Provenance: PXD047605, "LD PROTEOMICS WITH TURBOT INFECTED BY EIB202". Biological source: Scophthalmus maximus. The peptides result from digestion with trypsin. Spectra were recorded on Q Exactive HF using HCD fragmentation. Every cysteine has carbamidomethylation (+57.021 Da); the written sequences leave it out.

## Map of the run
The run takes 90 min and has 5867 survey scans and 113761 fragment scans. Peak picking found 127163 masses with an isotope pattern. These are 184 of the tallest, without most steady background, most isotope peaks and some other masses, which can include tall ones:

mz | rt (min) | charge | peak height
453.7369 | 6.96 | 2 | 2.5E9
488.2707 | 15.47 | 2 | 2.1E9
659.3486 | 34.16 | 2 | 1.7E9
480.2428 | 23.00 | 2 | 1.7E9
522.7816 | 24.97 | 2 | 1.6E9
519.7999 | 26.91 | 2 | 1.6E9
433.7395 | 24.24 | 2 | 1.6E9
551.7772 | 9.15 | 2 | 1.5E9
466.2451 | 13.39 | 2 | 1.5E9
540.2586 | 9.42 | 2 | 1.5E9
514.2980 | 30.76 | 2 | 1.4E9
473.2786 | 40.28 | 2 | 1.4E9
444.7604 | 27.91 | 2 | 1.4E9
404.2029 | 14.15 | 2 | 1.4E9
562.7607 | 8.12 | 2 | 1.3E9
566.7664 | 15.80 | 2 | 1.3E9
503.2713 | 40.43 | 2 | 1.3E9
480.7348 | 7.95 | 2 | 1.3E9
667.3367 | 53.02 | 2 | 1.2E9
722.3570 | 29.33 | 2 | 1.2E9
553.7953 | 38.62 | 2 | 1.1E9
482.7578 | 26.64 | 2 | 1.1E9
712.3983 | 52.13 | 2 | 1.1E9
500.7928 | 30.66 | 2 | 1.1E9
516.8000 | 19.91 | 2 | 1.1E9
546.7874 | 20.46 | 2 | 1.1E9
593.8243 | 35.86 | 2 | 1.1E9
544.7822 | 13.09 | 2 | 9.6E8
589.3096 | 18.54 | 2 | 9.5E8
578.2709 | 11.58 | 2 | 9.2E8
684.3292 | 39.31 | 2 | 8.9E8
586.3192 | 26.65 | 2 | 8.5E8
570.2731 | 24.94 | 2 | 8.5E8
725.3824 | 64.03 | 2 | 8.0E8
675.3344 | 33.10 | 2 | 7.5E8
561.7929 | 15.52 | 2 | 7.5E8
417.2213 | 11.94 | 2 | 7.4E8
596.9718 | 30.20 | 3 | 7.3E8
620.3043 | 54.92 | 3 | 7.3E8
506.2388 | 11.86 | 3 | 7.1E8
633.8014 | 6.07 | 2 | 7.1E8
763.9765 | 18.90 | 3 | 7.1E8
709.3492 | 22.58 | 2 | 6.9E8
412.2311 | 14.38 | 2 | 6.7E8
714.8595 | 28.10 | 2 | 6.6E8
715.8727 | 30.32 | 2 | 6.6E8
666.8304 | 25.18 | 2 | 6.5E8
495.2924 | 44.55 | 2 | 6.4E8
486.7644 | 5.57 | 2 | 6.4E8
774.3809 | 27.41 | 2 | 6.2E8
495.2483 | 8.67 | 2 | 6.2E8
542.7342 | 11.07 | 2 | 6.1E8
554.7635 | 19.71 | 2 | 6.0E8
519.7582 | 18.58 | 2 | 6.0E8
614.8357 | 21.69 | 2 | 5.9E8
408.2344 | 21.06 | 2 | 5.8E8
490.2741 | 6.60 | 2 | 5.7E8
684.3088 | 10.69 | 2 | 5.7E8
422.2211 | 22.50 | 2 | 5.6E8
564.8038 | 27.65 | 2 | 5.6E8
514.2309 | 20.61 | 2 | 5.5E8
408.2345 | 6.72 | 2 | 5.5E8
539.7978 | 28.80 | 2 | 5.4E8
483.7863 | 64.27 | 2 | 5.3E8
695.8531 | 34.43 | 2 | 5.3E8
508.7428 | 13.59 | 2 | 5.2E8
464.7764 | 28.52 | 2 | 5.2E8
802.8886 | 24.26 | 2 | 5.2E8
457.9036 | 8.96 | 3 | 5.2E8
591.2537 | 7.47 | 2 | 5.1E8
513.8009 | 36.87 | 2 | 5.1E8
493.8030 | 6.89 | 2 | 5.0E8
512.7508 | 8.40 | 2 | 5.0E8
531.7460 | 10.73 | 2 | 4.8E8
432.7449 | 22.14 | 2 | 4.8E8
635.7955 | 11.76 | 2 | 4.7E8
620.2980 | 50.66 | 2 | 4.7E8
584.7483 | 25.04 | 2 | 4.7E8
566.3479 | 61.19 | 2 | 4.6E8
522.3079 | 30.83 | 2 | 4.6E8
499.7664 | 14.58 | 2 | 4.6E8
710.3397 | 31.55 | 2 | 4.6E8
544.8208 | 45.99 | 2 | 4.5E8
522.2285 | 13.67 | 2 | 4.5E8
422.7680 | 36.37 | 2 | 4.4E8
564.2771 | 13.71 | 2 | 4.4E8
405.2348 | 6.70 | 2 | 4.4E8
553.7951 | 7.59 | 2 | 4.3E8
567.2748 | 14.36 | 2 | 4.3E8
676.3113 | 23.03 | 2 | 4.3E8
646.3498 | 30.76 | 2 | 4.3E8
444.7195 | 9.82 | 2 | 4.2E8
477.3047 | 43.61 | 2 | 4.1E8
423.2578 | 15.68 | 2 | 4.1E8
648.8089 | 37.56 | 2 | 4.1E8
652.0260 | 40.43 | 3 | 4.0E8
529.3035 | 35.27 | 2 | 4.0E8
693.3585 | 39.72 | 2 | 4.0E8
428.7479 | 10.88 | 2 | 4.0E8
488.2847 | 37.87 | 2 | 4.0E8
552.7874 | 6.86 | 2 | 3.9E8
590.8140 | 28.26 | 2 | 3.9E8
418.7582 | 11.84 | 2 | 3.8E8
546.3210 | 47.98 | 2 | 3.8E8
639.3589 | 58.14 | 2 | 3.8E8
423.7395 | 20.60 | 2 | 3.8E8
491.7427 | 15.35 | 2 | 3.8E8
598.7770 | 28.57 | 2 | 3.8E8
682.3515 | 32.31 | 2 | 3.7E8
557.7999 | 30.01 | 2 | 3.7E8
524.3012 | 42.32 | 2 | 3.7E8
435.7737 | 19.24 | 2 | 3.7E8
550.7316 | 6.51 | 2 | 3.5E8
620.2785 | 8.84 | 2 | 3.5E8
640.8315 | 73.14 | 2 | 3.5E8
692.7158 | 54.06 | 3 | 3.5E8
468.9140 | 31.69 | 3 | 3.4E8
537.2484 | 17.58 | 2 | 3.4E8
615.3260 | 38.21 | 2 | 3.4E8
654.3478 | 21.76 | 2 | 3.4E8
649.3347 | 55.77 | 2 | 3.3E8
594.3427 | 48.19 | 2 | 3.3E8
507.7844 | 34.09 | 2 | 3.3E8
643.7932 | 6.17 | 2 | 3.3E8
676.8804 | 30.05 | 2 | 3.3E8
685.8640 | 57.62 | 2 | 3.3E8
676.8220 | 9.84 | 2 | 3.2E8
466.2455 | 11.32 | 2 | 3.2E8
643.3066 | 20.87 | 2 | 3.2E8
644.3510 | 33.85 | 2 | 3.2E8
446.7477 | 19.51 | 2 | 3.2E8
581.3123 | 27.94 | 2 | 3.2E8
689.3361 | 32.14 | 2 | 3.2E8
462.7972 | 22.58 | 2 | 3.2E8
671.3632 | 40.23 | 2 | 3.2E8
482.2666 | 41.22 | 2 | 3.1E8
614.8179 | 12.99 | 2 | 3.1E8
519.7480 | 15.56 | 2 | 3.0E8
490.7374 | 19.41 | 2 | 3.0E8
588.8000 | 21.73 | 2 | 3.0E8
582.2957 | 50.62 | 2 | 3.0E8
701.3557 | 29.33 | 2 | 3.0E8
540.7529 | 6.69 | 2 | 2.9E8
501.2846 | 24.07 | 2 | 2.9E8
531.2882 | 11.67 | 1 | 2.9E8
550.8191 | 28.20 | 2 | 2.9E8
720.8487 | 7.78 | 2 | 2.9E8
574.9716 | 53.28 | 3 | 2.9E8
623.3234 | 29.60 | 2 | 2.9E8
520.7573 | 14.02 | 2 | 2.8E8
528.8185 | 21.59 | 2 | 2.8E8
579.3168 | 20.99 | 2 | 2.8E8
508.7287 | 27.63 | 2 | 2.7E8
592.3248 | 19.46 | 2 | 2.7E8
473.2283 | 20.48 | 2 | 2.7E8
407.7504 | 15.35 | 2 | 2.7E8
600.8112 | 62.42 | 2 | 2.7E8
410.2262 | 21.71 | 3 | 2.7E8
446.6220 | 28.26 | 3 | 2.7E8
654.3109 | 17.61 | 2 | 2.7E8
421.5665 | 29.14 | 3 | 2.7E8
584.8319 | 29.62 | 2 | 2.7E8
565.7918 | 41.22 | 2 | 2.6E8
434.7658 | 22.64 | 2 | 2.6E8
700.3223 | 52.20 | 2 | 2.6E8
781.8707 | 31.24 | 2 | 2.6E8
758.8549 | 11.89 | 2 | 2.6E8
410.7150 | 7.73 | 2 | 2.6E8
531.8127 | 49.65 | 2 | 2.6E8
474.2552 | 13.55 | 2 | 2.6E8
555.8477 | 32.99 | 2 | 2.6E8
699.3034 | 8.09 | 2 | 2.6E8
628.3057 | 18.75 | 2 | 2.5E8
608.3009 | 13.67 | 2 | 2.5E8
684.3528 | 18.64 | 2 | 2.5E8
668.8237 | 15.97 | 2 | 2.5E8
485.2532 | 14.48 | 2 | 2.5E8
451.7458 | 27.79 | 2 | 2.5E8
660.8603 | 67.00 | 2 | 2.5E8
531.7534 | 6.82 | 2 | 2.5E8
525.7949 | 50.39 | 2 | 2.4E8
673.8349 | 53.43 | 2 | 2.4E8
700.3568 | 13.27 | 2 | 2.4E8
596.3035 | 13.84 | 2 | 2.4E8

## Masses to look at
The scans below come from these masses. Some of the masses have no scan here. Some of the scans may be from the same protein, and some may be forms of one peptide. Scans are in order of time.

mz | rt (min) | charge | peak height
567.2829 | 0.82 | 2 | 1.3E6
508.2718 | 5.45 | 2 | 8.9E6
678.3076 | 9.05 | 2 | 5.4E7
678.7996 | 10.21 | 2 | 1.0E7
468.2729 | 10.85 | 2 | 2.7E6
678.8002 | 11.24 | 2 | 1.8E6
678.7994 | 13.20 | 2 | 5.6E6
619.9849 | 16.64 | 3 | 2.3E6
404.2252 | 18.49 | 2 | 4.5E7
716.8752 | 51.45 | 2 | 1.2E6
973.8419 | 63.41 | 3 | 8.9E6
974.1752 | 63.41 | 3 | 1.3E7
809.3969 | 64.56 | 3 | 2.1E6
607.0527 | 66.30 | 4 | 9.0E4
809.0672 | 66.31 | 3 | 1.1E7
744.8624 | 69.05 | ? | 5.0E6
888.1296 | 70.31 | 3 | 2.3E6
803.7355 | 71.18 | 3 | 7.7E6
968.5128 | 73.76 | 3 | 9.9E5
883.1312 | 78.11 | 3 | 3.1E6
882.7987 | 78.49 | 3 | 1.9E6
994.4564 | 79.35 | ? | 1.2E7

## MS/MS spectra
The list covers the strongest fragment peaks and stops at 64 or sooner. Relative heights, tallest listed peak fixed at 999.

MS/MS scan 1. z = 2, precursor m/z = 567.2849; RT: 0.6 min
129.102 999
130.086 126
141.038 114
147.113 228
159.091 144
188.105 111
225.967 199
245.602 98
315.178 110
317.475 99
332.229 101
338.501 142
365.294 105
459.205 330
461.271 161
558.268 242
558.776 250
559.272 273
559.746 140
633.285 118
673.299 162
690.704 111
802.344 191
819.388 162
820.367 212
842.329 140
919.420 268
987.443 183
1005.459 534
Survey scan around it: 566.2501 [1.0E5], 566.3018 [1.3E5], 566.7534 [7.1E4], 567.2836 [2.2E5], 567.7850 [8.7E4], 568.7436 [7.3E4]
Call: KWQDDEGKK (99%)
From: Large ribosomal subunit protein uL3 (rpl3, A0A8D3ASZ9)
Fragment annotation: y(1)-H2O (129.102); y(1)-NH3 (130.086); y(1) (147.113); imm. W (159.091); b(2) (315.178); y(3) (332.229); y(4) (461.271); b(4) (558.268); precursor-NH3 2+ (558.776); y(5)-NH3 (559.272); b(5) (673.299); b(6) (802.344); y(7) (819.388); b(7)-NH3 (842.329); b(8) (987.443); y(8) (1005.459)

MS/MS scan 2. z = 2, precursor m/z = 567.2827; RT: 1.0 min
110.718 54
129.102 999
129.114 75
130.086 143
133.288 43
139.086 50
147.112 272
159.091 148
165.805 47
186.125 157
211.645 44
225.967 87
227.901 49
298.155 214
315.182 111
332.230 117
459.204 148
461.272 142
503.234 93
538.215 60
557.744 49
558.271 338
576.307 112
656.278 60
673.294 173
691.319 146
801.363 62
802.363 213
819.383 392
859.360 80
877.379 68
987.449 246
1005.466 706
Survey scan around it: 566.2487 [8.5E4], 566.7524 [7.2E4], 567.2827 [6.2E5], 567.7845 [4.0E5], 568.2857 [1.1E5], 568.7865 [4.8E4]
The same precursor as scan 1 and at about the same time. Recurring here: that scan's b(4), b(5), b(8), y(1), y(3), y(4), y(7) and y(8).
Call: KWQDDEGKK (99%)
From: Large ribosomal subunit protein uL3 (rpl3, A0A8D3ASZ9)
Fragment annotation: y(1)-H2O (129.102); y(1)-NH3 (130.086); y(1) (147.112); imm. W (159.091); int(GK) (186.125); b(2)-NH3 (298.155); b(2) (315.182); y(3) (332.230); y(4) (461.272); y(8) 2+ (503.234); b(4) (558.271); y(5) (576.307); b(5) (673.294); y(6) (691.319); y(7)-H2O (801.363); y(7)-NH3 (802.363); y(7) (819.383); b(7) (859.360); b(8) (987.449); y(8) (1005.466)

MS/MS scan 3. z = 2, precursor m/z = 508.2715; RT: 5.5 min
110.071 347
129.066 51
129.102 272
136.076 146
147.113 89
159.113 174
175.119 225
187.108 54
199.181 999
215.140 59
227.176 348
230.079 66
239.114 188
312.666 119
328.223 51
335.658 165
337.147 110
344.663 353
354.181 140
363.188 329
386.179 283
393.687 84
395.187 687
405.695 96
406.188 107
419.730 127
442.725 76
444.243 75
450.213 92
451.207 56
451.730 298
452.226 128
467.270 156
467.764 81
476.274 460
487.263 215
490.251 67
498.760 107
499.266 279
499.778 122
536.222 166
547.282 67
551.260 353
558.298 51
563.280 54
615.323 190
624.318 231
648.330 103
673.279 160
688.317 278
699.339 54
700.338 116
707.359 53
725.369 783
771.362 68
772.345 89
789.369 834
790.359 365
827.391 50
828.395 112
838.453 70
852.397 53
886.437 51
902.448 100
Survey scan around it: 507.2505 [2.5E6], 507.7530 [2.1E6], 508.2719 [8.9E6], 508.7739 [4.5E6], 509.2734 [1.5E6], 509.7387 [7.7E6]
Call: IITHTQM(ox)R (99%)
From: Large ribosomal subunit protein uL3 (rpl3, A0A8D3ASZ9)
Fragment annotation: imm. H (110.071); y(1) (175.119); a(2) (199.181); int(IT) (215.140); b(2) (227.176); int(TH) (239.114); y(5)-CH4SO 2+ (312.666); b(3) (328.223); y(5)-H2O 2+ (335.658); y(5) 2+ (344.663); y(6)-CH4SO 2+ (363.188); y(6)-H2O 2+ (386.179); y(6) 2+ (395.187); y(7)-CH4SO 2+ (419.730); y(7)-H2O 2+ (442.725); y(3) (450.213); y(7) 2+ (451.730); precursor-CH4SO 2+ (476.274); y(4)-CH4SO (487.263); precursor-H2O 2+ (499.266); y(4) (551.260); y(5)-CH4SO (624.318); y(5) (688.317); y(6)-CH4SO (725.369); y(6)-H2O (771.362); y(6)-NH3 (772.345); y(6) (789.369); y(7)-CH4SO (838.453); y(7) (902.448)

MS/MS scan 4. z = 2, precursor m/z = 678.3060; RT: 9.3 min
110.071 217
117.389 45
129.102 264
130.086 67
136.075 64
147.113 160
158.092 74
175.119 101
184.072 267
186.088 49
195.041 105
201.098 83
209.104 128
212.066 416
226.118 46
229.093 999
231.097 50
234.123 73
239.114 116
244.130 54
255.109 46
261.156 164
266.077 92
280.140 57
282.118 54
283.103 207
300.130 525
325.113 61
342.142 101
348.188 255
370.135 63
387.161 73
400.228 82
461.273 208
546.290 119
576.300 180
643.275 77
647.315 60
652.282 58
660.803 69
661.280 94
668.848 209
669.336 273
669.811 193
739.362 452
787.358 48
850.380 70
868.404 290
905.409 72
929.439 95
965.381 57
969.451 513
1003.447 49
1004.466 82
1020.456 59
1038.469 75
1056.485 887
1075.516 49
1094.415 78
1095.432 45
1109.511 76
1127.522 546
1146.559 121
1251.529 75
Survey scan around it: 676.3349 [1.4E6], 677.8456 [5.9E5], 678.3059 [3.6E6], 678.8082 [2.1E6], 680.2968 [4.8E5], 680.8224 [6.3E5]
Call: NNASTEYDLSNK (99%)
From: Large ribosomal subunit protein uL3 (rpl3, A0A8D3ASZ9)
Fragment annotation: y(1)-H2O (129.102); y(1)-NH3 (130.086); imm. Y (136.075); y(1) (147.113); int(NA-CO) (158.092); int(NA) (186.088); a(2) (201.098); b(2)-NH3 (212.066); b(2) (229.093); int(TE) (231.097); y(2)-NH3 (244.130); y(2) (261.156); b(3)-H2O (282.118); b(3)-NH3 (283.103); b(3) (300.130); y(3) (348.188); b(4)-NH3 (370.135); b(4) (387.161); y(4) (461.273); y(5) (576.300); y(6) (739.362); y(7) (868.404); y(8) (969.451); y(9)-H2O (1038.469); y(9) (1056.485); y(10)-H2O (1109.511); y(10) (1127.522)

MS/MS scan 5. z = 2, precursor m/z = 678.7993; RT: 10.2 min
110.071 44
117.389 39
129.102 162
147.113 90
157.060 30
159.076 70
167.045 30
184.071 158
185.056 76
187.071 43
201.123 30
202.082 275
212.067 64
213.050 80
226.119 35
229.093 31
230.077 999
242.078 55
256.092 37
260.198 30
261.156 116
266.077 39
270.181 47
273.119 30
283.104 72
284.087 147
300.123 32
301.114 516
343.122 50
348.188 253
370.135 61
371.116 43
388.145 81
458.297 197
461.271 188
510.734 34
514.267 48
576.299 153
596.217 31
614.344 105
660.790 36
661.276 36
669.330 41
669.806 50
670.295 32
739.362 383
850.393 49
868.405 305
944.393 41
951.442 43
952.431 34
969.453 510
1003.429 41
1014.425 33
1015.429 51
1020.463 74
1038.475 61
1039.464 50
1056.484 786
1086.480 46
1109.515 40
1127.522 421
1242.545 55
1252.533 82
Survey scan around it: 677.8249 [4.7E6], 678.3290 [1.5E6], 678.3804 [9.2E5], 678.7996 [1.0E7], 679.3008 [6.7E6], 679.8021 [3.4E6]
Against scan 4, the neutral mass is about 0.99 Da heavier. Recurring here: that scan's y(3), y(4), y(5), y(6), y(7), y(8), y(9) and y(10). Moved by the same mass: that scan's b(2) to 230.077, b(3) to 301.114, b(4) to 388.145.
Call: NN(deam)ASTEYDLSNK (75%); or N(deam)NASTEYDLSNK (20%)
Same sequence; the site is what is uncertain.
From: Large ribosomal subunit protein uL3 (rpl3, A0A8D3ASZ9)
Fragment annotation, taking the likeliest candidate: y(1)-H2O (129.102); y(1) (147.113); int(AS) (159.076); int(N(deam)A) (187.071); int(LS) (201.123); a(2) (202.082); b(2)-H2O (212.067); b(2)-NH3 (213.050); b(2) (230.077); y(2) (261.156); a(3) (273.119); b(3)-H2O (283.104); b(3)-NH3 (284.087); b(3) (301.114); y(3) (348.188); b(4)-H2O (370.135); b(4)-NH3 (371.116); b(4) (388.145); y(4) (461.271); y(5) (576.299); y(6) (739.362); y(7)-H2O (850.393); y(7) (868.405); y(8)-H2O (951.442); y(8)-NH3 (952.431); y(8) (969.453); y(9)-H2O (1038.475); y(9)-NH3 (1039.464); y(9) (1056.484); y(10)-H2O (1109.515); y(10) (1127.522); y(11) (1242.545)

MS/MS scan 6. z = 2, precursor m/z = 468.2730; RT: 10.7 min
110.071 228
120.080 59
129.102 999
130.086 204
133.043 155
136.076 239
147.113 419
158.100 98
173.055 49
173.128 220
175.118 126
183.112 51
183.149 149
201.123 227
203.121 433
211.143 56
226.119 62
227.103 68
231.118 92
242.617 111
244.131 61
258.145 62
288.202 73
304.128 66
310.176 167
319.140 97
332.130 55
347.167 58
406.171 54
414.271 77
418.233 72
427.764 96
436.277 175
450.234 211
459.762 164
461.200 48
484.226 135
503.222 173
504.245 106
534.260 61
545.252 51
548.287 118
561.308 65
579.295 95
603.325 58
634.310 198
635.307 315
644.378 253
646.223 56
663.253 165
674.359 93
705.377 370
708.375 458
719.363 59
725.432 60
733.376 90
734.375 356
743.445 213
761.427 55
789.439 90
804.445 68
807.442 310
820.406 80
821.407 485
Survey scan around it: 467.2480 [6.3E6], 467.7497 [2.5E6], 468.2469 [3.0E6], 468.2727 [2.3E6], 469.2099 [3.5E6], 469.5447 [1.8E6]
Call: KVFM(ox)GPLK (99%)
From: Large ribosomal subunit protein uL3 (rpl3, A0A8D3ASZ9)
Fragment annotation: imm. F (120.080); y(1)-H2O (129.102); y(1)-NH3 (130.086); y(1) (147.113); b(2)-NH3 (211.143); y(4) (414.271); precursor-CH4SO 2+ (436.277); precursor-NH3 2+ (459.762); y(5) (561.308); b(5) (579.295); y(6)-CH4SO (644.378); y(6) (708.375); b(7)-CH4SO (725.432); y(7)-CH4SO (743.445); b(7) (789.439); y(7) (807.442)

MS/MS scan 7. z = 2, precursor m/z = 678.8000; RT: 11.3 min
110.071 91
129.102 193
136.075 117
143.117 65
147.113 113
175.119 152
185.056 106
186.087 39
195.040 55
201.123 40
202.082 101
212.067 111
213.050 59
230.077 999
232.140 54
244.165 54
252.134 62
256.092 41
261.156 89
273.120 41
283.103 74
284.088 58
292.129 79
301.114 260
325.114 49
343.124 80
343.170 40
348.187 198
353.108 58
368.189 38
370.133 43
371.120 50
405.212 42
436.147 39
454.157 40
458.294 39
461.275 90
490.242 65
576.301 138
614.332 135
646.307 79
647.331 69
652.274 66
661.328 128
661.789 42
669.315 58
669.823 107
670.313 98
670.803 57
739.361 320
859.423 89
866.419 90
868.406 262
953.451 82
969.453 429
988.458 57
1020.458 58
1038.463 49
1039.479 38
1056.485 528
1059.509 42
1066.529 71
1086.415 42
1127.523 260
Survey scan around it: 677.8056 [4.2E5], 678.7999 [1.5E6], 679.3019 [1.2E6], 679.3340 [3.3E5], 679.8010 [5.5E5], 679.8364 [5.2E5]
Against scan 4, this peptide measures about 0.99 Da heavier. Shared peaks include that scan's y(3), y(4), y(5), y(6), y(7), y(8), y(9) and y(10). Moved by the same mass: that scan's b(2) to 230.077, b(3) to 301.114.
Call: NN(deam)ASTEYDLSNK (55%); or N(deam)NASTEYDLSNK (45%)
Same sequence; the site is what is uncertain.
From: Large ribosomal subunit protein uL3 (rpl3, A0A8D3ASZ9)
Fragment annotation, taking the likeliest candidate: y(1)-H2O (129.102); imm. Y (136.075); y(1) (147.113); int(LS) (201.123); a(2) (202.082); b(2)-H2O (212.067); b(2)-NH3 (213.050); b(2) (230.077); y(2) (261.156); a(3) (273.120); b(3)-H2O (283.103); b(3)-NH3 (284.088); b(3) (301.114); y(3) (348.187); b(4)-H2O (370.133); b(4)-NH3 (371.120); y(4) (461.275); y(5) (576.301); y(6) (739.361); y(7) (868.406); y(8) (969.453); y(9)-H2O (1038.463); y(9) (1056.485); y(10) (1127.523)

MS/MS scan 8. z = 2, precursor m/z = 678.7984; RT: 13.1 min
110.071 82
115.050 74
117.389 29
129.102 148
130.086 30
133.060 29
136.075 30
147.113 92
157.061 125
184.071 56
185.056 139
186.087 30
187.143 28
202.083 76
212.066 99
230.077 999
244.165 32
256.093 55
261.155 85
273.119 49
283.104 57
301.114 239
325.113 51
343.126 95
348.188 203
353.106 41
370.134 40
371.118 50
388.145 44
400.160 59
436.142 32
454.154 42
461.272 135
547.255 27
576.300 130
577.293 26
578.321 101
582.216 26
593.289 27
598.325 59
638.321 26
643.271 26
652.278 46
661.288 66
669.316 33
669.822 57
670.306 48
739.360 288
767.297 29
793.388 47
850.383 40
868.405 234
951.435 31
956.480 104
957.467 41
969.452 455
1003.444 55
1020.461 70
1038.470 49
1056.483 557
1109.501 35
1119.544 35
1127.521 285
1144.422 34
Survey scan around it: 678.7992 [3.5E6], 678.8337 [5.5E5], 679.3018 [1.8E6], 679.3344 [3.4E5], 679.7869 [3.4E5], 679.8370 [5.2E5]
Against scan 4, this peptide measures about 0.98 Da heavier. The peaks in common include scan 4's y(3), y(4), y(5), y(6), y(7), y(8), y(9) and y(10). Moved by the same mass: scan 4's b(2) to 230.077, b(3) to 301.114, b(4) to 388.145.
Call: NN(deam)ASTEYDLSNK (55%); or N(deam)NASTEYDLSNK (45%)
Same sequence; the site is what is uncertain.
From: Large ribosomal subunit protein uL3 (rpl3, A0A8D3ASZ9)
Fragment annotation, taking the likeliest candidate: y(1)-H2O (129.102); y(1)-NH3 (130.086); imm. Y (136.075); y(1) (147.113); a(2) (202.083); b(2)-H2O (212.066); b(2) (230.077); y(2) (261.155); a(3) (273.119); b(3)-H2O (283.104); b(3) (301.114); y(3) (348.188); b(4)-H2O (370.134); b(4)-NH3 (371.118); b(4) (388.145); y(4) (461.272); y(5) (576.300); y(6) (739.360); y(7) (868.405); y(8)-H2O (951.435); y(8) (969.452); y(9)-H2O (1038.470); y(9) (1056.483); y(10)-H2O (1109.501); y(10) (1127.521)

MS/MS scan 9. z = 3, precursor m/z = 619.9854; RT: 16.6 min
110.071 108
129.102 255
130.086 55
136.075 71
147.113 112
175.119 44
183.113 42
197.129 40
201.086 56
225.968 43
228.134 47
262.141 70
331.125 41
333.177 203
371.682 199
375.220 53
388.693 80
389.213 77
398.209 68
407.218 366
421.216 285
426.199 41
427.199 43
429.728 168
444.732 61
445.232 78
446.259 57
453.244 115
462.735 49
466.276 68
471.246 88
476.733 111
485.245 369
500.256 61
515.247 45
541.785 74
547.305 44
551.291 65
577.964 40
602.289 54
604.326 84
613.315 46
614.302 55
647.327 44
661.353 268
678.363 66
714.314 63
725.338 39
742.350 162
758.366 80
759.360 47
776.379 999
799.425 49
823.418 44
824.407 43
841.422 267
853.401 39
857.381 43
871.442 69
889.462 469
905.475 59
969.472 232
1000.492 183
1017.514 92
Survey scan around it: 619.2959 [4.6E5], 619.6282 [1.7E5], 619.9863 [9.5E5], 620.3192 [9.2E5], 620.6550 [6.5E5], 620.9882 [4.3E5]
Call: KSHLM(ox)EVQLN(deam)GGTIADK (99%)
From: Large ribosomal subunit protein uL3 (rpl3, A0A8D3ASZ9)
Fragment annotation: imm. H (110.071); y(1)-H2O (129.102); y(1)-NH3 (130.086); y(1) (147.113); int(VQ) (228.134); y(2) (262.141); int(N(deam)GGT) (331.125); y(3) (333.177); b(6) 2+ (371.682); y(8) 2+ (388.693); b(7) 2+ (421.216); y(9) 2+ (445.232); y(4) (446.259); b(4) (466.276); b(8)-NH3 2+ (476.733); b(8) 2+ (485.245); y(10)-H2O 2+ (500.256); b(9) 2+ (541.785); y(5) (547.305); y(6) (604.326); b(5) (613.315); precursor-NH3 3+ (614.302); b(12)-H2O 2+ (647.327); y(7) (661.353); b(6)-NH3 (725.338); b(6) (742.350); y(8)-H2O (758.366); y(8)-NH3 (759.360); y(8) (776.379); b(7)-H2O (823.418); b(7)-NH3 (824.407); b(7) (841.422); y(9)-H2O (871.442); y(9) (889.462); b(8) (969.472); y(10)-NH3 (1000.492); y(10) (1017.514)

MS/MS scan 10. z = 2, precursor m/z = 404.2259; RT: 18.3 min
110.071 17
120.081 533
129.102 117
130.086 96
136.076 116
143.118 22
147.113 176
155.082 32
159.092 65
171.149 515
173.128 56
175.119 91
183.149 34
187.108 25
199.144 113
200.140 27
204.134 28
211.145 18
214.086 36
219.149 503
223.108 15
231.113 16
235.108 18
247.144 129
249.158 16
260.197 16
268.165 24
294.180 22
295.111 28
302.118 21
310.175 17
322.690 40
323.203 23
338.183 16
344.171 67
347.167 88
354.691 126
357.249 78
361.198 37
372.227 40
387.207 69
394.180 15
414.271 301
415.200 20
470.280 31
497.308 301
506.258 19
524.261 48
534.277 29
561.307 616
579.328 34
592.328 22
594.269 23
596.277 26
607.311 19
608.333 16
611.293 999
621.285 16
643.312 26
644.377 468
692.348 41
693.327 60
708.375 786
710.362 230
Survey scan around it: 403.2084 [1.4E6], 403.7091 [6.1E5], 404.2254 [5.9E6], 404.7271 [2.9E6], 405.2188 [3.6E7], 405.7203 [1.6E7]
Relative to scan 6, the neutral mass is about 128.09 Da lighter. The peaks in common include scan 6's y(1), y(4), y(5) and y(6).
Call: VFM(ox)GPLK (99%)
From: Large ribosomal subunit protein uL3 (rpl3, A0A8D3ASZ9)
Fragment annotation: imm. F (120.081); y(1)-H2O (129.102); y(1)-NH3 (130.086); y(1) (147.113); int(GP) (155.082); int(PL-CO) (183.149); int(PL) (211.145); a(2) (219.149); b(2) (247.144); y(2) (260.197); int(GPL) (268.165); int(FM(ox)) (295.111); int(M(ox)GP) (302.118); y(6)-CH4SO 2+ (322.690); y(6) 2+ (354.691); y(3) (357.249); precursor-CH4SO 2+ (372.227); b(3) (394.180); y(4) (414.271); int(M(ox)GPL) (415.200); y(5)-CH4SO (497.308); y(5) (561.307); y(6)-CH4SO (644.377); y(6) (708.375)

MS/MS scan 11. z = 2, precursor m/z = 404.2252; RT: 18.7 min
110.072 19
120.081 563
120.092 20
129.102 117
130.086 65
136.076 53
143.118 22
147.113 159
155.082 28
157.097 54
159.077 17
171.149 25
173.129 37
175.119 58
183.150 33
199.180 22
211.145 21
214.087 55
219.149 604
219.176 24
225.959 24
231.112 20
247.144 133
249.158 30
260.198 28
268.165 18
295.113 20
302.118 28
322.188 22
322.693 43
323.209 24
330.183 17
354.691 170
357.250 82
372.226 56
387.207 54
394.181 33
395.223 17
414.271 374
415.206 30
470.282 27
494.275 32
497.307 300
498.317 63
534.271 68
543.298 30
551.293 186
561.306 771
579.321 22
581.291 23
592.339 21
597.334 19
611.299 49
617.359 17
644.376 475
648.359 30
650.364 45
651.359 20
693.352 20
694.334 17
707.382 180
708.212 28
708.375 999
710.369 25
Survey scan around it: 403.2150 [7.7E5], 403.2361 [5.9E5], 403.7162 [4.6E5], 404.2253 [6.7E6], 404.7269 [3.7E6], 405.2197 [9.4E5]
The same precursor as scan 10 and at about the same time. Shared peaks include that scan's b(3), y(1), y(2), y(3), y(4), y(5), y(6) and y(6) 2+.
Call: VFM(ox)GPLK (99%)
From: Large ribosomal subunit protein uL3 (rpl3, A0A8D3ASZ9)
Fragment annotation: imm. F (120.081); y(1)-H2O (129.102); y(1)-NH3 (130.086); y(1) (147.113); int(GP) (155.082); int(PL-CO) (183.150); int(PL) (211.145); a(2) (219.149); b(2) (247.144); y(2) (260.198); int(GPL) (268.165); int(FM(ox)) (295.113); int(M(ox)GP) (302.118); y(6)-CH4SO 2+ (322.693); b(3)-CH4SO (330.183); y(6) 2+ (354.691); y(3) (357.250); precursor-CH4SO 2+ (372.226); b(3) (394.181); precursor-H2O 2+ (395.223); y(4) (414.271); y(5)-CH4SO (497.307); y(5) (561.306); y(6)-CH4SO (644.376); y(6) (708.375)

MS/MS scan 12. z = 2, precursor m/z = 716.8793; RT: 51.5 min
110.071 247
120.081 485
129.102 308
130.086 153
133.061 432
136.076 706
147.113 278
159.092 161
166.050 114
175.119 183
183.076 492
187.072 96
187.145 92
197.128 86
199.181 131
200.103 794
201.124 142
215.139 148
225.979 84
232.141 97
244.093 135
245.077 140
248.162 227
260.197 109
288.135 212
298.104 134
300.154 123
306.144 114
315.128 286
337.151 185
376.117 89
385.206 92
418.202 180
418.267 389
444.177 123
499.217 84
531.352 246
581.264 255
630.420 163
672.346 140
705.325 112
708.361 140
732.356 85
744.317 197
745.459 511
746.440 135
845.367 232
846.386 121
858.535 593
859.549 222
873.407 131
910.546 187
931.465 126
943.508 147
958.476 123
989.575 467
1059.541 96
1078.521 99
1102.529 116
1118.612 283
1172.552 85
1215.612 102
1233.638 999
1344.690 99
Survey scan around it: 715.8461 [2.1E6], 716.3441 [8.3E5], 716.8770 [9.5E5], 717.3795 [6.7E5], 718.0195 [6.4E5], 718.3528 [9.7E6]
Call: AQDEMIDVIGITK (90%)
From: Large ribosomal subunit protein uL3 (rpl3, A0A8D3ASZ9)
Fragment annotation: y(1)-H2O (129.102); y(1)-NH3 (130.086); y(1) (147.113); b(2)-NH3 (183.076); int(IT-CO) (187.145); int(IT-H2O) (197.128); b(2) (200.103); int(IT) (215.139); int(QD) (244.093); int(DE) (245.077); y(2) (248.162); b(3)-NH3 (298.104); b(3) (315.128); int(DEM) (376.117); int(DVIG) (385.206); y(4) (418.267); b(4) (444.177); y(5) (531.352); y(6) (630.420); y(12)-H2O 2+ (672.346); precursor-NH3 2+ (708.361); y(7) (745.459); y(8) (858.535); y(9) (989.575); y(10) (1118.612); y(11)-H2O (1215.612); y(11) (1233.638); y(12)-NH3 (1344.690)

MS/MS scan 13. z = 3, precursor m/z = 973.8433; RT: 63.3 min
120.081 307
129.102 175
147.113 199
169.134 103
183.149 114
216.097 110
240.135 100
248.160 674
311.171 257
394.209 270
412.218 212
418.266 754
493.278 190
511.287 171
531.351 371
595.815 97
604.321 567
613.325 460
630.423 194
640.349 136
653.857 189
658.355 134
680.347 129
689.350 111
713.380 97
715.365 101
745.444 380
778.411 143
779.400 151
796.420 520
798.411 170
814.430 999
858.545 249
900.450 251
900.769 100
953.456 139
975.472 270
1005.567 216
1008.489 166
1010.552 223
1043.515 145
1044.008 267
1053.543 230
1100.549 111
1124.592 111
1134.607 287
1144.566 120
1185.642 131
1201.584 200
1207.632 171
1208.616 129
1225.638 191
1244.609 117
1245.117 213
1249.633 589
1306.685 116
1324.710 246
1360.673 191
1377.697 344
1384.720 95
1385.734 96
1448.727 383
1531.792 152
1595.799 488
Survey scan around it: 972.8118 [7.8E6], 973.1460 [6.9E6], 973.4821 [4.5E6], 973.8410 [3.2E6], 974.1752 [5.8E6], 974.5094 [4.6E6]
Compared with scan 12, the neutral mass is about 1486.76 Da heavier. The peaks in common include that scan's y(1), y(2), y(4), y(5), y(6) and y(7).
Call: EKLEQSVPVNTVFAQDEM(ox)IDVIGITK (99%)
From: Large ribosomal subunit protein uL3 (rpl3, A0A8D3ASZ9)
Fragment annotation: imm. F (120.081); y(1)-H2O (129.102); y(1) (147.113); int(QS) (216.097); b(2)-H2O (240.135); y(2) (248.160); int(PVN) (311.171); int(QSVP) (412.218); y(4) (418.266); int(PVNTV) (511.287); y(5) (531.351); b(11)-H2O 2+ (604.321); b(11) 2+ (613.325); y(6) (630.423); b(12)-H2O 2+ (653.857); int(PVNTVF) (658.355); y(12)-H2O 2+ (680.347); y(12) 2+ (689.350); b(6) (715.365); y(7) (745.444); b(7)-H2O (796.420); b(7) (814.430); y(9) (1005.567); b(9) (1010.552); y(19) 2+ (1053.543); b(10) (1124.592); y(10) (1134.607); y(11)-CH4SO (1185.642); b(11)-H2O (1207.632); b(11)-NH3 (1208.616); b(11) (1225.638); y(11) (1249.633); b(12) (1324.710); y(12)-NH3 (1360.673); y(12) (1377.697); y(13) (1448.727); y(14)-CH4SO (1531.792); y(14) (1595.799)

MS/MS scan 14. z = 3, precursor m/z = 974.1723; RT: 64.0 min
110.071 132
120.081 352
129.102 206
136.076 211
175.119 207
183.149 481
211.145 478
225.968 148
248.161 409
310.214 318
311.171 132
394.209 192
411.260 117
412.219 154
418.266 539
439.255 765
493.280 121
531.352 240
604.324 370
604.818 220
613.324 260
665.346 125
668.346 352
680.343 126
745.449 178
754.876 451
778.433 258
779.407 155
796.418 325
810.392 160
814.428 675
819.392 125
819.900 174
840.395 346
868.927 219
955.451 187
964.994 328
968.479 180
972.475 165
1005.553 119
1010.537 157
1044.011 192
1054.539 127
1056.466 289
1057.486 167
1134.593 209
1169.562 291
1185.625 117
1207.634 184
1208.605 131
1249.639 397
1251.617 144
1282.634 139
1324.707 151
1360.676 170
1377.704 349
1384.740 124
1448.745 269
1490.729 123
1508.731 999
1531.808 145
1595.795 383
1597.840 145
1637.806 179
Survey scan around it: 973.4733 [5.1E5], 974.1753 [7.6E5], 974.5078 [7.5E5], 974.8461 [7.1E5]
Call: EKLEQSVPVNTVFAQDEM(ox)IDVIGITK via the M+1 peak (99%)
From: Large ribosomal subunit protein uL3 (rpl3, A0A8D3ASZ9)
Fragment annotation: imm. F (120.081); y(1)-H2O (129.102); y(2) (248.161); int(PVN) (311.171); int(QSVP) (412.219); y(4) (418.266); y(5) (531.352); b(11)-H2O 2+ (604.324); b(11)-NH3 2+ (604.818); b(11) 2+ (613.324); y(12)-H2O 2+ (680.343); y(7) (745.449); b(7)-H2O (796.418); b(7) (814.428); y(9) (1005.553); b(9) (1010.537); y(10) (1134.593); b(11)-H2O (1207.634); b(11)-NH3 (1208.605); y(11) (1249.639); b(22) 2+ (1251.617); b(12) (1324.707); y(12)-NH3 (1360.676); y(12) (1377.704); y(13) (1448.745); y(14) (1595.795)

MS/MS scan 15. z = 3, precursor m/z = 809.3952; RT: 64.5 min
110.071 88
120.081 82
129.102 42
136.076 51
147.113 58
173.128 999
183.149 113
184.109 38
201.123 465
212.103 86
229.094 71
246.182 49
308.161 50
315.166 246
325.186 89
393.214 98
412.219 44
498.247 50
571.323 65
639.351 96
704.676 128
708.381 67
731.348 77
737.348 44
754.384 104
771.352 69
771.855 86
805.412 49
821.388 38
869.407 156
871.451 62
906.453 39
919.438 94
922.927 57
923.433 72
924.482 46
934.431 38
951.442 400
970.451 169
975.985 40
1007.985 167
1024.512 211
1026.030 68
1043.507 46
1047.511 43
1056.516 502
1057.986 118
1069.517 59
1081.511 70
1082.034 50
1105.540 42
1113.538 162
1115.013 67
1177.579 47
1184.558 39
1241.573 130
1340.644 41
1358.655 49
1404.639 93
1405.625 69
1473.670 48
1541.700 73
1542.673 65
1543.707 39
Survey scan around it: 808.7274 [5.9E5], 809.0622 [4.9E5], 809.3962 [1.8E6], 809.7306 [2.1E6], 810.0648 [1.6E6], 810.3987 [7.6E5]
Call: SINPLGGFVHYGDVTN(deam)DFVM(ox)VK (99%)
From: Large ribosomal subunit protein uL3 (rpl3, A0A8D3ASZ9)
Fragment annotation: imm. H (110.071); imm. F (120.081); y(1)-H2O (129.102); imm. Y (136.076); y(1) (147.113); a(2) (173.128); int(NP-CO) (184.109); b(2) (201.123); int(NP) (212.103); y(2) (246.182); b(3) (315.166); int(INP) (325.186); y(3) (393.214); b(4) (412.219); int(PLGGFV) (571.323); b(7) (639.351); y(19) 3+ (704.676); y(6)-NH3 (737.348); y(6) (754.384); y(13) 2+ (771.352); y(13) 2+ 13C (771.855); y(7)-CH4SO (805.412); y(7) (869.407); y(8)-CH4SO (906.453); y(17)-CH4SO 2+ (919.438); y(16) 2+ (922.927); y(16) 2+ 13C (923.433); y(17) 2+ (951.442); y(8) (970.451); y(18)-CH4SO 2+ (975.985); y(18) 2+ (1007.985); y(19)-CH4SO 2+ (1024.512); y(19)-H2O 2+ (1047.511); y(19) 2+ (1056.516); y(9) (1069.517); y(20) 2+ (1113.538); y(11)-CH4SO (1177.579); y(10) (1184.558); y(11) (1241.573); b(13)-NH3 (1340.644); y(12) (1404.639); y(13) (1541.700)

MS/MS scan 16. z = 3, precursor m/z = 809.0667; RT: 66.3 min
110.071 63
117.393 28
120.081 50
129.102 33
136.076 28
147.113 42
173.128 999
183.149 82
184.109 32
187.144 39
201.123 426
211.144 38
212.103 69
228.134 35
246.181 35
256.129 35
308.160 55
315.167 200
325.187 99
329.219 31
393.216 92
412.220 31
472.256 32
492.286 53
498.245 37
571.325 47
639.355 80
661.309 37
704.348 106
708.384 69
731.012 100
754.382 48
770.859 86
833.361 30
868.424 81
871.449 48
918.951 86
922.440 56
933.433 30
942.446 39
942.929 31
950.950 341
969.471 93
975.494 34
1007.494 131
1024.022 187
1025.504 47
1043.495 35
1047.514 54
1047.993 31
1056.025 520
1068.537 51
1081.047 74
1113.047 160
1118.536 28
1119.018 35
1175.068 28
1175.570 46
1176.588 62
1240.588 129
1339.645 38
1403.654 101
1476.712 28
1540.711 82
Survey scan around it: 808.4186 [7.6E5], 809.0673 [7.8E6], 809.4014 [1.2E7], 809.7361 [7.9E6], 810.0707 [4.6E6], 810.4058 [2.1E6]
Compared with scan 15, this peptide measures about 0.99 Da lighter. The peaks in common include that scan's b(2), b(3), b(4), y(1), y(2), y(3) and y(6). Moved by the same mass: scan 15's y(7) to 868.424, y(8) to 969.471, y(9) to 1068.537, y(11) to 1240.588, y(12) to 1403.654.
Call: SINPLGGFVHYGDVTNDFVM(ox)VK (99%)
From: Large ribosomal subunit protein uL3 (rpl3, A0A8D3ASZ9)
Fragment annotation: imm. H (110.071); imm. F (120.081); y(1)-H2O (129.102); imm. Y (136.076); y(1) (147.113); a(2) (173.128); int(PL-CO) (183.149); int(NP-CO) (184.109); b(2) (201.123); int(PL) (211.144); int(NP) (212.103); int(IN) (228.134); y(2) (246.181); b(3) (315.167); int(INP) (325.187); y(3)-CH4SO (329.219); y(3) (393.216); b(4) (412.220); int(PLGGF) (472.256); y(4) (492.286); int(PLGGFV) (571.325); y(19) 3+ (704.348); y(6) (754.382); y(13) 2+ (770.859); y(7) (868.424); y(17)-CH4SO 2+ (918.951); y(16) 2+ (922.440); y(17) 2+ (950.950); y(8) (969.471); y(18)-CH4SO 2+ (975.494); y(18) 2+ (1007.494); y(19)-CH4SO 2+ (1024.022); y(19)-NH3 2+ (1047.514); y(19) 2+ (1056.025); y(9) (1068.537); y(20)-CH4SO 2+ (1081.047); y(20) 2+ (1113.047); y(11)-CH4SO (1176.588); y(11) (1240.588); b(13)-H2O (1339.645); y(12) (1403.654); y(13)-CH4SO (1476.712); y(13) (1540.711)

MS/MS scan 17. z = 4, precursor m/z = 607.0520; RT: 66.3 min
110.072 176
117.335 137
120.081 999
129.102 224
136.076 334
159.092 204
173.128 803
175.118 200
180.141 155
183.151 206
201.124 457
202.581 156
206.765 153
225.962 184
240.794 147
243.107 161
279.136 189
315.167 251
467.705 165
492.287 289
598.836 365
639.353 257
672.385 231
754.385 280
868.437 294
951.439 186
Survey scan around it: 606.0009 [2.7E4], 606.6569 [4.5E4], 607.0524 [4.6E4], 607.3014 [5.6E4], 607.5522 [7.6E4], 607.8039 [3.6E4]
Same neutral mass as scan 16, in a different charge state and at about the same time. The peaks in common include scan 16's b(2), b(3), y(4) and y(6).
Call: SINPLGGFVHYGDVTNDFVM(ox)VK (90%)
From: Large ribosomal subunit protein uL3 (rpl3, A0A8D3ASZ9)
Fragment annotation: imm. H (110.072); imm. F (120.081); y(1)-H2O (129.102); imm. Y (136.076); a(2) (173.128); b(2) (201.124); b(3) (315.167); y(4) (492.287); b(7) (639.353); y(6) (754.385)

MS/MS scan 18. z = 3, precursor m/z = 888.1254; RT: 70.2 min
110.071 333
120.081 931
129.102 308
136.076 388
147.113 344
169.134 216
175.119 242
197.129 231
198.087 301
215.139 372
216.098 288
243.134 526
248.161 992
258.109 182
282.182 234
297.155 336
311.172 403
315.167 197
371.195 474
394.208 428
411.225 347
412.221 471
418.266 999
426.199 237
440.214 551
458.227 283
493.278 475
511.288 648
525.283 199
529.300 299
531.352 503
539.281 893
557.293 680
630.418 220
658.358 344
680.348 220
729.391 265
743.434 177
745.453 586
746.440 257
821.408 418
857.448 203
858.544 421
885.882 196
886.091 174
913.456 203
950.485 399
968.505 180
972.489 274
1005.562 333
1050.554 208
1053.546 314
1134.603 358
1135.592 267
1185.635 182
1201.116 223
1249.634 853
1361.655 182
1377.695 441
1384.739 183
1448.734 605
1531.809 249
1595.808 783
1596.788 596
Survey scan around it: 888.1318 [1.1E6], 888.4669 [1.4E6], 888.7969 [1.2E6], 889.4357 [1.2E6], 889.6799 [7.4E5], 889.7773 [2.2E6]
Relative to scan 13, the neutral mass is about 257.15 Da lighter. Recurring here: that scan's y(7), y(9), y(10), y(11), y(12), y(13), y(14) and y(19) 2+. Moved by the same mass: that scan's b(11) to 968.505 (b(9) here).
Call: LEQSVPVNTVFAQDEM(ox)IDVIGITK (99%)
From: Large ribosomal subunit protein uL3 (rpl3, A0A8D3ASZ9)
Fragment annotation: imm. F (120.081); y(1)-H2O (129.102); y(1) (147.113); int(VP-CO) (169.134); int(VP) (197.129); int(QS-H2O) (198.087); a(2) (215.139); int(QS) (216.098); b(2) (243.134); y(2) (248.161); int(EQ) (258.109); int(QSV-H2O) (297.155); int(PVN) (311.172); int(QSV) (315.167); b(3) (371.195); int(QSVP) (412.221); y(4) (418.266); b(4)-H2O (440.214); b(4) (458.227); int(PVNTV) (511.288); a(5) (529.300); y(5) (531.352); b(5)-H2O (539.281); b(5) (557.293); y(6) (630.418); int(PVNTVF) (658.358); y(12)-H2O 2+ (680.348); y(7) (745.453); y(8) (858.544); b(9)-H2O (950.485); b(9) (968.505); y(9) (1005.562); b(10)-NH3 (1050.554); y(19) 2+ (1053.546); y(10) (1134.603); y(11)-CH4SO (1185.635); y(11) (1249.634); y(12) (1377.695); y(13)-CH4SO (1384.739); y(13) (1448.734); y(14)-CH4SO (1531.809); y(14) (1595.808)

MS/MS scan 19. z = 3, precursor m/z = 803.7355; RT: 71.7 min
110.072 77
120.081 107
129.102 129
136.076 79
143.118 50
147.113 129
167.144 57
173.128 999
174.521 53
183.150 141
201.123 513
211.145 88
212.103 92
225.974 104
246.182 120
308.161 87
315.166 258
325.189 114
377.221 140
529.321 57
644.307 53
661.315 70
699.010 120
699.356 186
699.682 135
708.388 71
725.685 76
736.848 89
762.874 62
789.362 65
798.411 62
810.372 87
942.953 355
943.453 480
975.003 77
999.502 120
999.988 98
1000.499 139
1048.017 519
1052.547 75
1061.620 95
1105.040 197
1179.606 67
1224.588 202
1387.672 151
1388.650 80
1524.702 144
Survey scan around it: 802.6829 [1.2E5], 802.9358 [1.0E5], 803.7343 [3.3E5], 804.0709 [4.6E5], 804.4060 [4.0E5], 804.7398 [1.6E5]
Against scan 16, the neutral mass is about 15.99 Da lighter. Shared peaks include that scan's b(2), b(3), y(1) and y(2). Shifted by that mass: that scan's y(3) to 377.221, y(9) to 1052.547, y(11) to 1224.588, y(12) to 1387.672, y(13) to 1524.702.
Call: SINPLGGFVHYGDVTNDFVMVK (99%)
From: Large ribosomal subunit protein uL3 (rpl3, A0A8D3ASZ9)
Fragment annotation: imm. H (110.072); imm. F (120.081); y(1)-H2O (129.102); imm. Y (136.076); y(1) (147.113); a(2) (173.128); int(PL-CO) (183.150); b(2) (201.123); int(PL) (211.145); int(NP) (212.103); y(2) (246.182); b(3) (315.166); int(INP) (325.189); y(3) (377.221); y(17) 2+ (942.953); y(17) 2+ 13C (943.453); y(18) 2+ (999.502); y(19) 2+ (1048.017); y(9) (1052.547); y(20) 2+ (1105.040); y(11) (1224.588); y(12) (1387.672); y(13) (1524.702)

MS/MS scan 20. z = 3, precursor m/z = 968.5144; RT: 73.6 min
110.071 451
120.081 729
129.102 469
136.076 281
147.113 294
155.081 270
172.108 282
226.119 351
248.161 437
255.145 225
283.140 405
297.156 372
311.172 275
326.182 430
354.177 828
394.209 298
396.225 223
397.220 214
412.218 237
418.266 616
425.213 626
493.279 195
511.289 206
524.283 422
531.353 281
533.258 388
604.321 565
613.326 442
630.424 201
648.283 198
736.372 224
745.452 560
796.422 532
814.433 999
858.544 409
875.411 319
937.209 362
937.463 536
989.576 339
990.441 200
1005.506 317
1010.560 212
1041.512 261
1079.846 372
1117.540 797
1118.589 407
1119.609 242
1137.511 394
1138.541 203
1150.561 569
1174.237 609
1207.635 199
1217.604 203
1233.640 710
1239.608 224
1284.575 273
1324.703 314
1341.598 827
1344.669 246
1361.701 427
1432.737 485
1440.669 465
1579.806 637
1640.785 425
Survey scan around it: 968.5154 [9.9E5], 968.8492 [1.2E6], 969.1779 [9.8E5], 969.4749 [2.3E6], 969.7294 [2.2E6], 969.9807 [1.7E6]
Relative to scan 13, this peptide measures about 15.99 Da lighter. The peaks in common include scan 13's b(11) 2+, b(12), y(1), y(2), y(4), y(5), y(6) and y(7). Moved by the same mass: scan 13's y(9) to 989.576, y(11) to 1233.640, y(12) to 1361.701, y(13) to 1432.737, y(14) to 1579.806.
Call: EKLEQSVPVNTVFAQDEMIDVIGITK (90%)
From: Large ribosomal subunit protein uL3 (rpl3, A0A8D3ASZ9)
Fragment annotation: imm. F (120.081); y(1)-H2O (129.102); y(1) (147.113); y(2) (248.161); int(PVN) (311.172); int(QSVP) (412.218); y(4) (418.266); int(PVNTV) (511.289); y(5) (531.353); b(11)-H2O 2+ (604.321); b(11) 2+ (613.326); y(6) (630.424); y(7) (745.452); b(7)-H2O (796.422); b(7) (814.433); y(9) (989.576); b(9) (1010.560); b(11)-H2O (1207.635); y(11) (1233.640); b(12) (1324.703); y(12)-NH3 (1344.669); y(12) (1361.701); y(13) (1432.737); y(14) (1579.806)

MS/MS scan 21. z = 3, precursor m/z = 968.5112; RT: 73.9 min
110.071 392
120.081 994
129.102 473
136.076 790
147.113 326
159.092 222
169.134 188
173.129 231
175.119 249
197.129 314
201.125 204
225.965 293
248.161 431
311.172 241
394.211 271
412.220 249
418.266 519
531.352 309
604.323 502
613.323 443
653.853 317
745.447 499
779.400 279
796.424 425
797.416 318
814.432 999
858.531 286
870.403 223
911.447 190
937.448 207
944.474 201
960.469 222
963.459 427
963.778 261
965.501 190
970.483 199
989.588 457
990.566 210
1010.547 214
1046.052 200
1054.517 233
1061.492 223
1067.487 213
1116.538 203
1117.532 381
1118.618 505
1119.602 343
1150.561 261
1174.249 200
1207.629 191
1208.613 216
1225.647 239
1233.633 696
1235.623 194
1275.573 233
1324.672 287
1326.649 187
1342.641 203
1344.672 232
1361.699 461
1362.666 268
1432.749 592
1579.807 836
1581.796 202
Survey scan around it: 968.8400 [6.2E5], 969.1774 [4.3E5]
Same precursor as scan 20 and at about the same time. Shared peaks include scan 20's y(2), y(4), y(5), y(7), y(11), y(12), y(13) and y(14).
Call: EKLEQSVPVNTVFAQDEMIDVIGITK (99%)
From: Large ribosomal subunit protein uL3 (rpl3, A0A8D3ASZ9)
Fragment annotation: imm. F (120.081); y(1)-H2O (129.102); y(1) (147.113); int(VP-CO) (169.134); int(VP) (197.129); y(4)-NH3 2+ (201.125); y(2) (248.161); int(PVN) (311.172); int(QSVP) (412.220); y(4) (418.266); y(5) (531.352); b(11)-H2O 2+ (604.323); b(11) 2+ (613.323); b(12)-H2O 2+ (653.853); y(7) (745.447); b(7)-H2O (796.424); b(7)-NH3 (797.416); b(7) (814.432); y(8) (858.531); b(9) (1010.547); y(10) (1118.618); b(11)-H2O (1207.629); b(11)-NH3 (1208.613); b(11) (1225.647); y(11) (1233.633); y(12)-NH3 (1344.672); y(12) (1361.699); y(13) (1432.749); y(14) (1579.807)

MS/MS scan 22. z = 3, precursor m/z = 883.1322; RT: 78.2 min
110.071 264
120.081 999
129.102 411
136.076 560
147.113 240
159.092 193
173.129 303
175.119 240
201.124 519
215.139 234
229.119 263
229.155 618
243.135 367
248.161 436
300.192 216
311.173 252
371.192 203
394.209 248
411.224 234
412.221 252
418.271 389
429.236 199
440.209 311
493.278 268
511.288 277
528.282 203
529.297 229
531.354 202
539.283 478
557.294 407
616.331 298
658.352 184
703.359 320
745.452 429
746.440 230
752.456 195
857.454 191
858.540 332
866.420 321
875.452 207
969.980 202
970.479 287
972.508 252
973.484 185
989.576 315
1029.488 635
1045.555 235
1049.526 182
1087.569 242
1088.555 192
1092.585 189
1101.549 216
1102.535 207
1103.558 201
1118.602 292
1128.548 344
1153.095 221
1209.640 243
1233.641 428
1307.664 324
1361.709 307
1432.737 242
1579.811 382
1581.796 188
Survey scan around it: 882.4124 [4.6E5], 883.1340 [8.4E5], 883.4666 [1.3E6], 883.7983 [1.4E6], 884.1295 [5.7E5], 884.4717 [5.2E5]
Call: LEQSVPVNTVFAQDEMIDVIGITK via the M+1 peak (99%)
From: Large ribosomal subunit protein uL3 (rpl3, A0A8D3ASZ9)
Fragment annotation: imm. F (120.081); y(1)-H2O (129.102); y(1) (147.113); y(4)-NH3 2+ (201.124); a(2) (215.139); int(ID) (229.119); b(2) (243.135); y(2) (248.161); int(PVN) (311.173); b(3) (371.192); int(QSVP) (412.221); y(4) (418.271); b(4)-H2O (440.209); int(PVNTV) (511.288); a(5) (529.297); y(5) (531.354); b(5)-H2O (539.283); b(5) (557.294); y(7) (745.452); y(8) (858.540); y(9) (989.576); y(19) 2+ (1045.555); y(10) (1118.602); y(11) (1233.641); y(12) (1361.709); y(13) (1432.737); y(14) (1579.811)

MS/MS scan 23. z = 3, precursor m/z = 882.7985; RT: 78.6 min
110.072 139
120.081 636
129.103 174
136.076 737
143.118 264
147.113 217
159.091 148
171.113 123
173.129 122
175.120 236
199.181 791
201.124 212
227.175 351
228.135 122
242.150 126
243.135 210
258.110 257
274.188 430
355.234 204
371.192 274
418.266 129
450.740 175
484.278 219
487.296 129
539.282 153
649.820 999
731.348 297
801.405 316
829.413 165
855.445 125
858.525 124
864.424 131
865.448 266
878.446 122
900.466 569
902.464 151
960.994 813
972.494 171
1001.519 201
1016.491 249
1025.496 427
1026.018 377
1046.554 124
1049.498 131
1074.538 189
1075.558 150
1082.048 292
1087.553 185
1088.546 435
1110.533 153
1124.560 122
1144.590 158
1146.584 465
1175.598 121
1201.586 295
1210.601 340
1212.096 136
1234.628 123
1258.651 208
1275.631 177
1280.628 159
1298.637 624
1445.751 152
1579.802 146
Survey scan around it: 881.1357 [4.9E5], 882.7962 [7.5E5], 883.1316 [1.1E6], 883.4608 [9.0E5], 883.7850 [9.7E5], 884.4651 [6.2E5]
Relative to scan 18, the neutral mass is about 15.98 Da lighter. Recurring here: scan 18's b(2), b(3), y(1), y(4) and y(8). Shifted by that mass: scan 18's y(14) to 1579.802.
Call: LEQSVPVNTVFAQDEMIDVIGITK (90%)
From: Large ribosomal subunit protein uL3 (rpl3, A0A8D3ASZ9)
Fragment annotation: imm. F (120.081); y(1)-H2O (129.103); y(1) (147.113); y(4)-NH3 2+ (201.124); b(2) (243.135); b(3) (371.192); y(4) (418.266); b(5)-H2O (539.282); y(8) (858.525); y(23)-NH3 2+ (1258.651); y(14) (1579.802)

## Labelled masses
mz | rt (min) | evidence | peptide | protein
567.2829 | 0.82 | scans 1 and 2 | KWQDDEGKK | rpl3
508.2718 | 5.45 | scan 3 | IITHTQM(ox)R | rpl3
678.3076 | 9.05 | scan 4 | NNASTEYDLSNK | rpl3
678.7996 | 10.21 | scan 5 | NN(deam)ASTEYDLSNK (site uncertain) | rpl3
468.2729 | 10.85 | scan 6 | KVFM(ox)GPLK | rpl3
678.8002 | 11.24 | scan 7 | NN(deam)ASTEYDLSNK (site uncertain) | rpl3
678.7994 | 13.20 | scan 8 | NN(deam)ASTEYDLSNK (site uncertain) | rpl3
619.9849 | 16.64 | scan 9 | KSHLM(ox)EVQLN(deam)GGTIADK | rpl3
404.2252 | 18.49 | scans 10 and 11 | VFM(ox)GPLK | rpl3
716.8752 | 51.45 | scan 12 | AQDEMIDVIGITK | rpl3
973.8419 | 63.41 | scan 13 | EKLEQSVPVNTVFAQDEM(ox)IDVIGITK | rpl3
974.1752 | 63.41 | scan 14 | EKLEQSVPVNTVFAQDEM(ox)IDVIGITK via the M+1 peak | rpl3
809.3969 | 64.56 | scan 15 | SINPLGGFVHYGDVTN(deam)DFVM(ox)VK | rpl3
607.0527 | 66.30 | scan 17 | SINPLGGFVHYGDVTNDFVM(ox)VK | rpl3
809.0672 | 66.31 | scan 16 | SINPLGGFVHYGDVTNDFVM(ox)VK | rpl3
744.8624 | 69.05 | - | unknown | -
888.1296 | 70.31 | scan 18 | LEQSVPVNTVFAQDEM(ox)IDVIGITK | rpl3
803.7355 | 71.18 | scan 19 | SINPLGGFVHYGDVTNDFVMVK | rpl3
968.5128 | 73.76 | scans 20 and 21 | EKLEQSVPVNTVFAQDEMIDVIGITK | rpl3
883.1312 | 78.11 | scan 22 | LEQSVPVNTVFAQDEMIDVIGITK via the M+1 peak | rpl3
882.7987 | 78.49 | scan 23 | LEQSVPVNTVFAQDEMIDVIGITK | rpl3
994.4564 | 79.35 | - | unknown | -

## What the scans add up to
- Scans 1, 2, 3, 4, 5, 6, 7, 8, 9, 10, 11, 12, 13, 14, 15, 16, 17, 18, 19, 20, 21, 22 and 23: 10 peptides of Large ribosomal subunit protein uL3 (rpl3, A0A8D3ASZ9). These scans cover residues 149-157, 175-182, 190-206, 212-237, 314-347 and 399-406 of its 416 residues.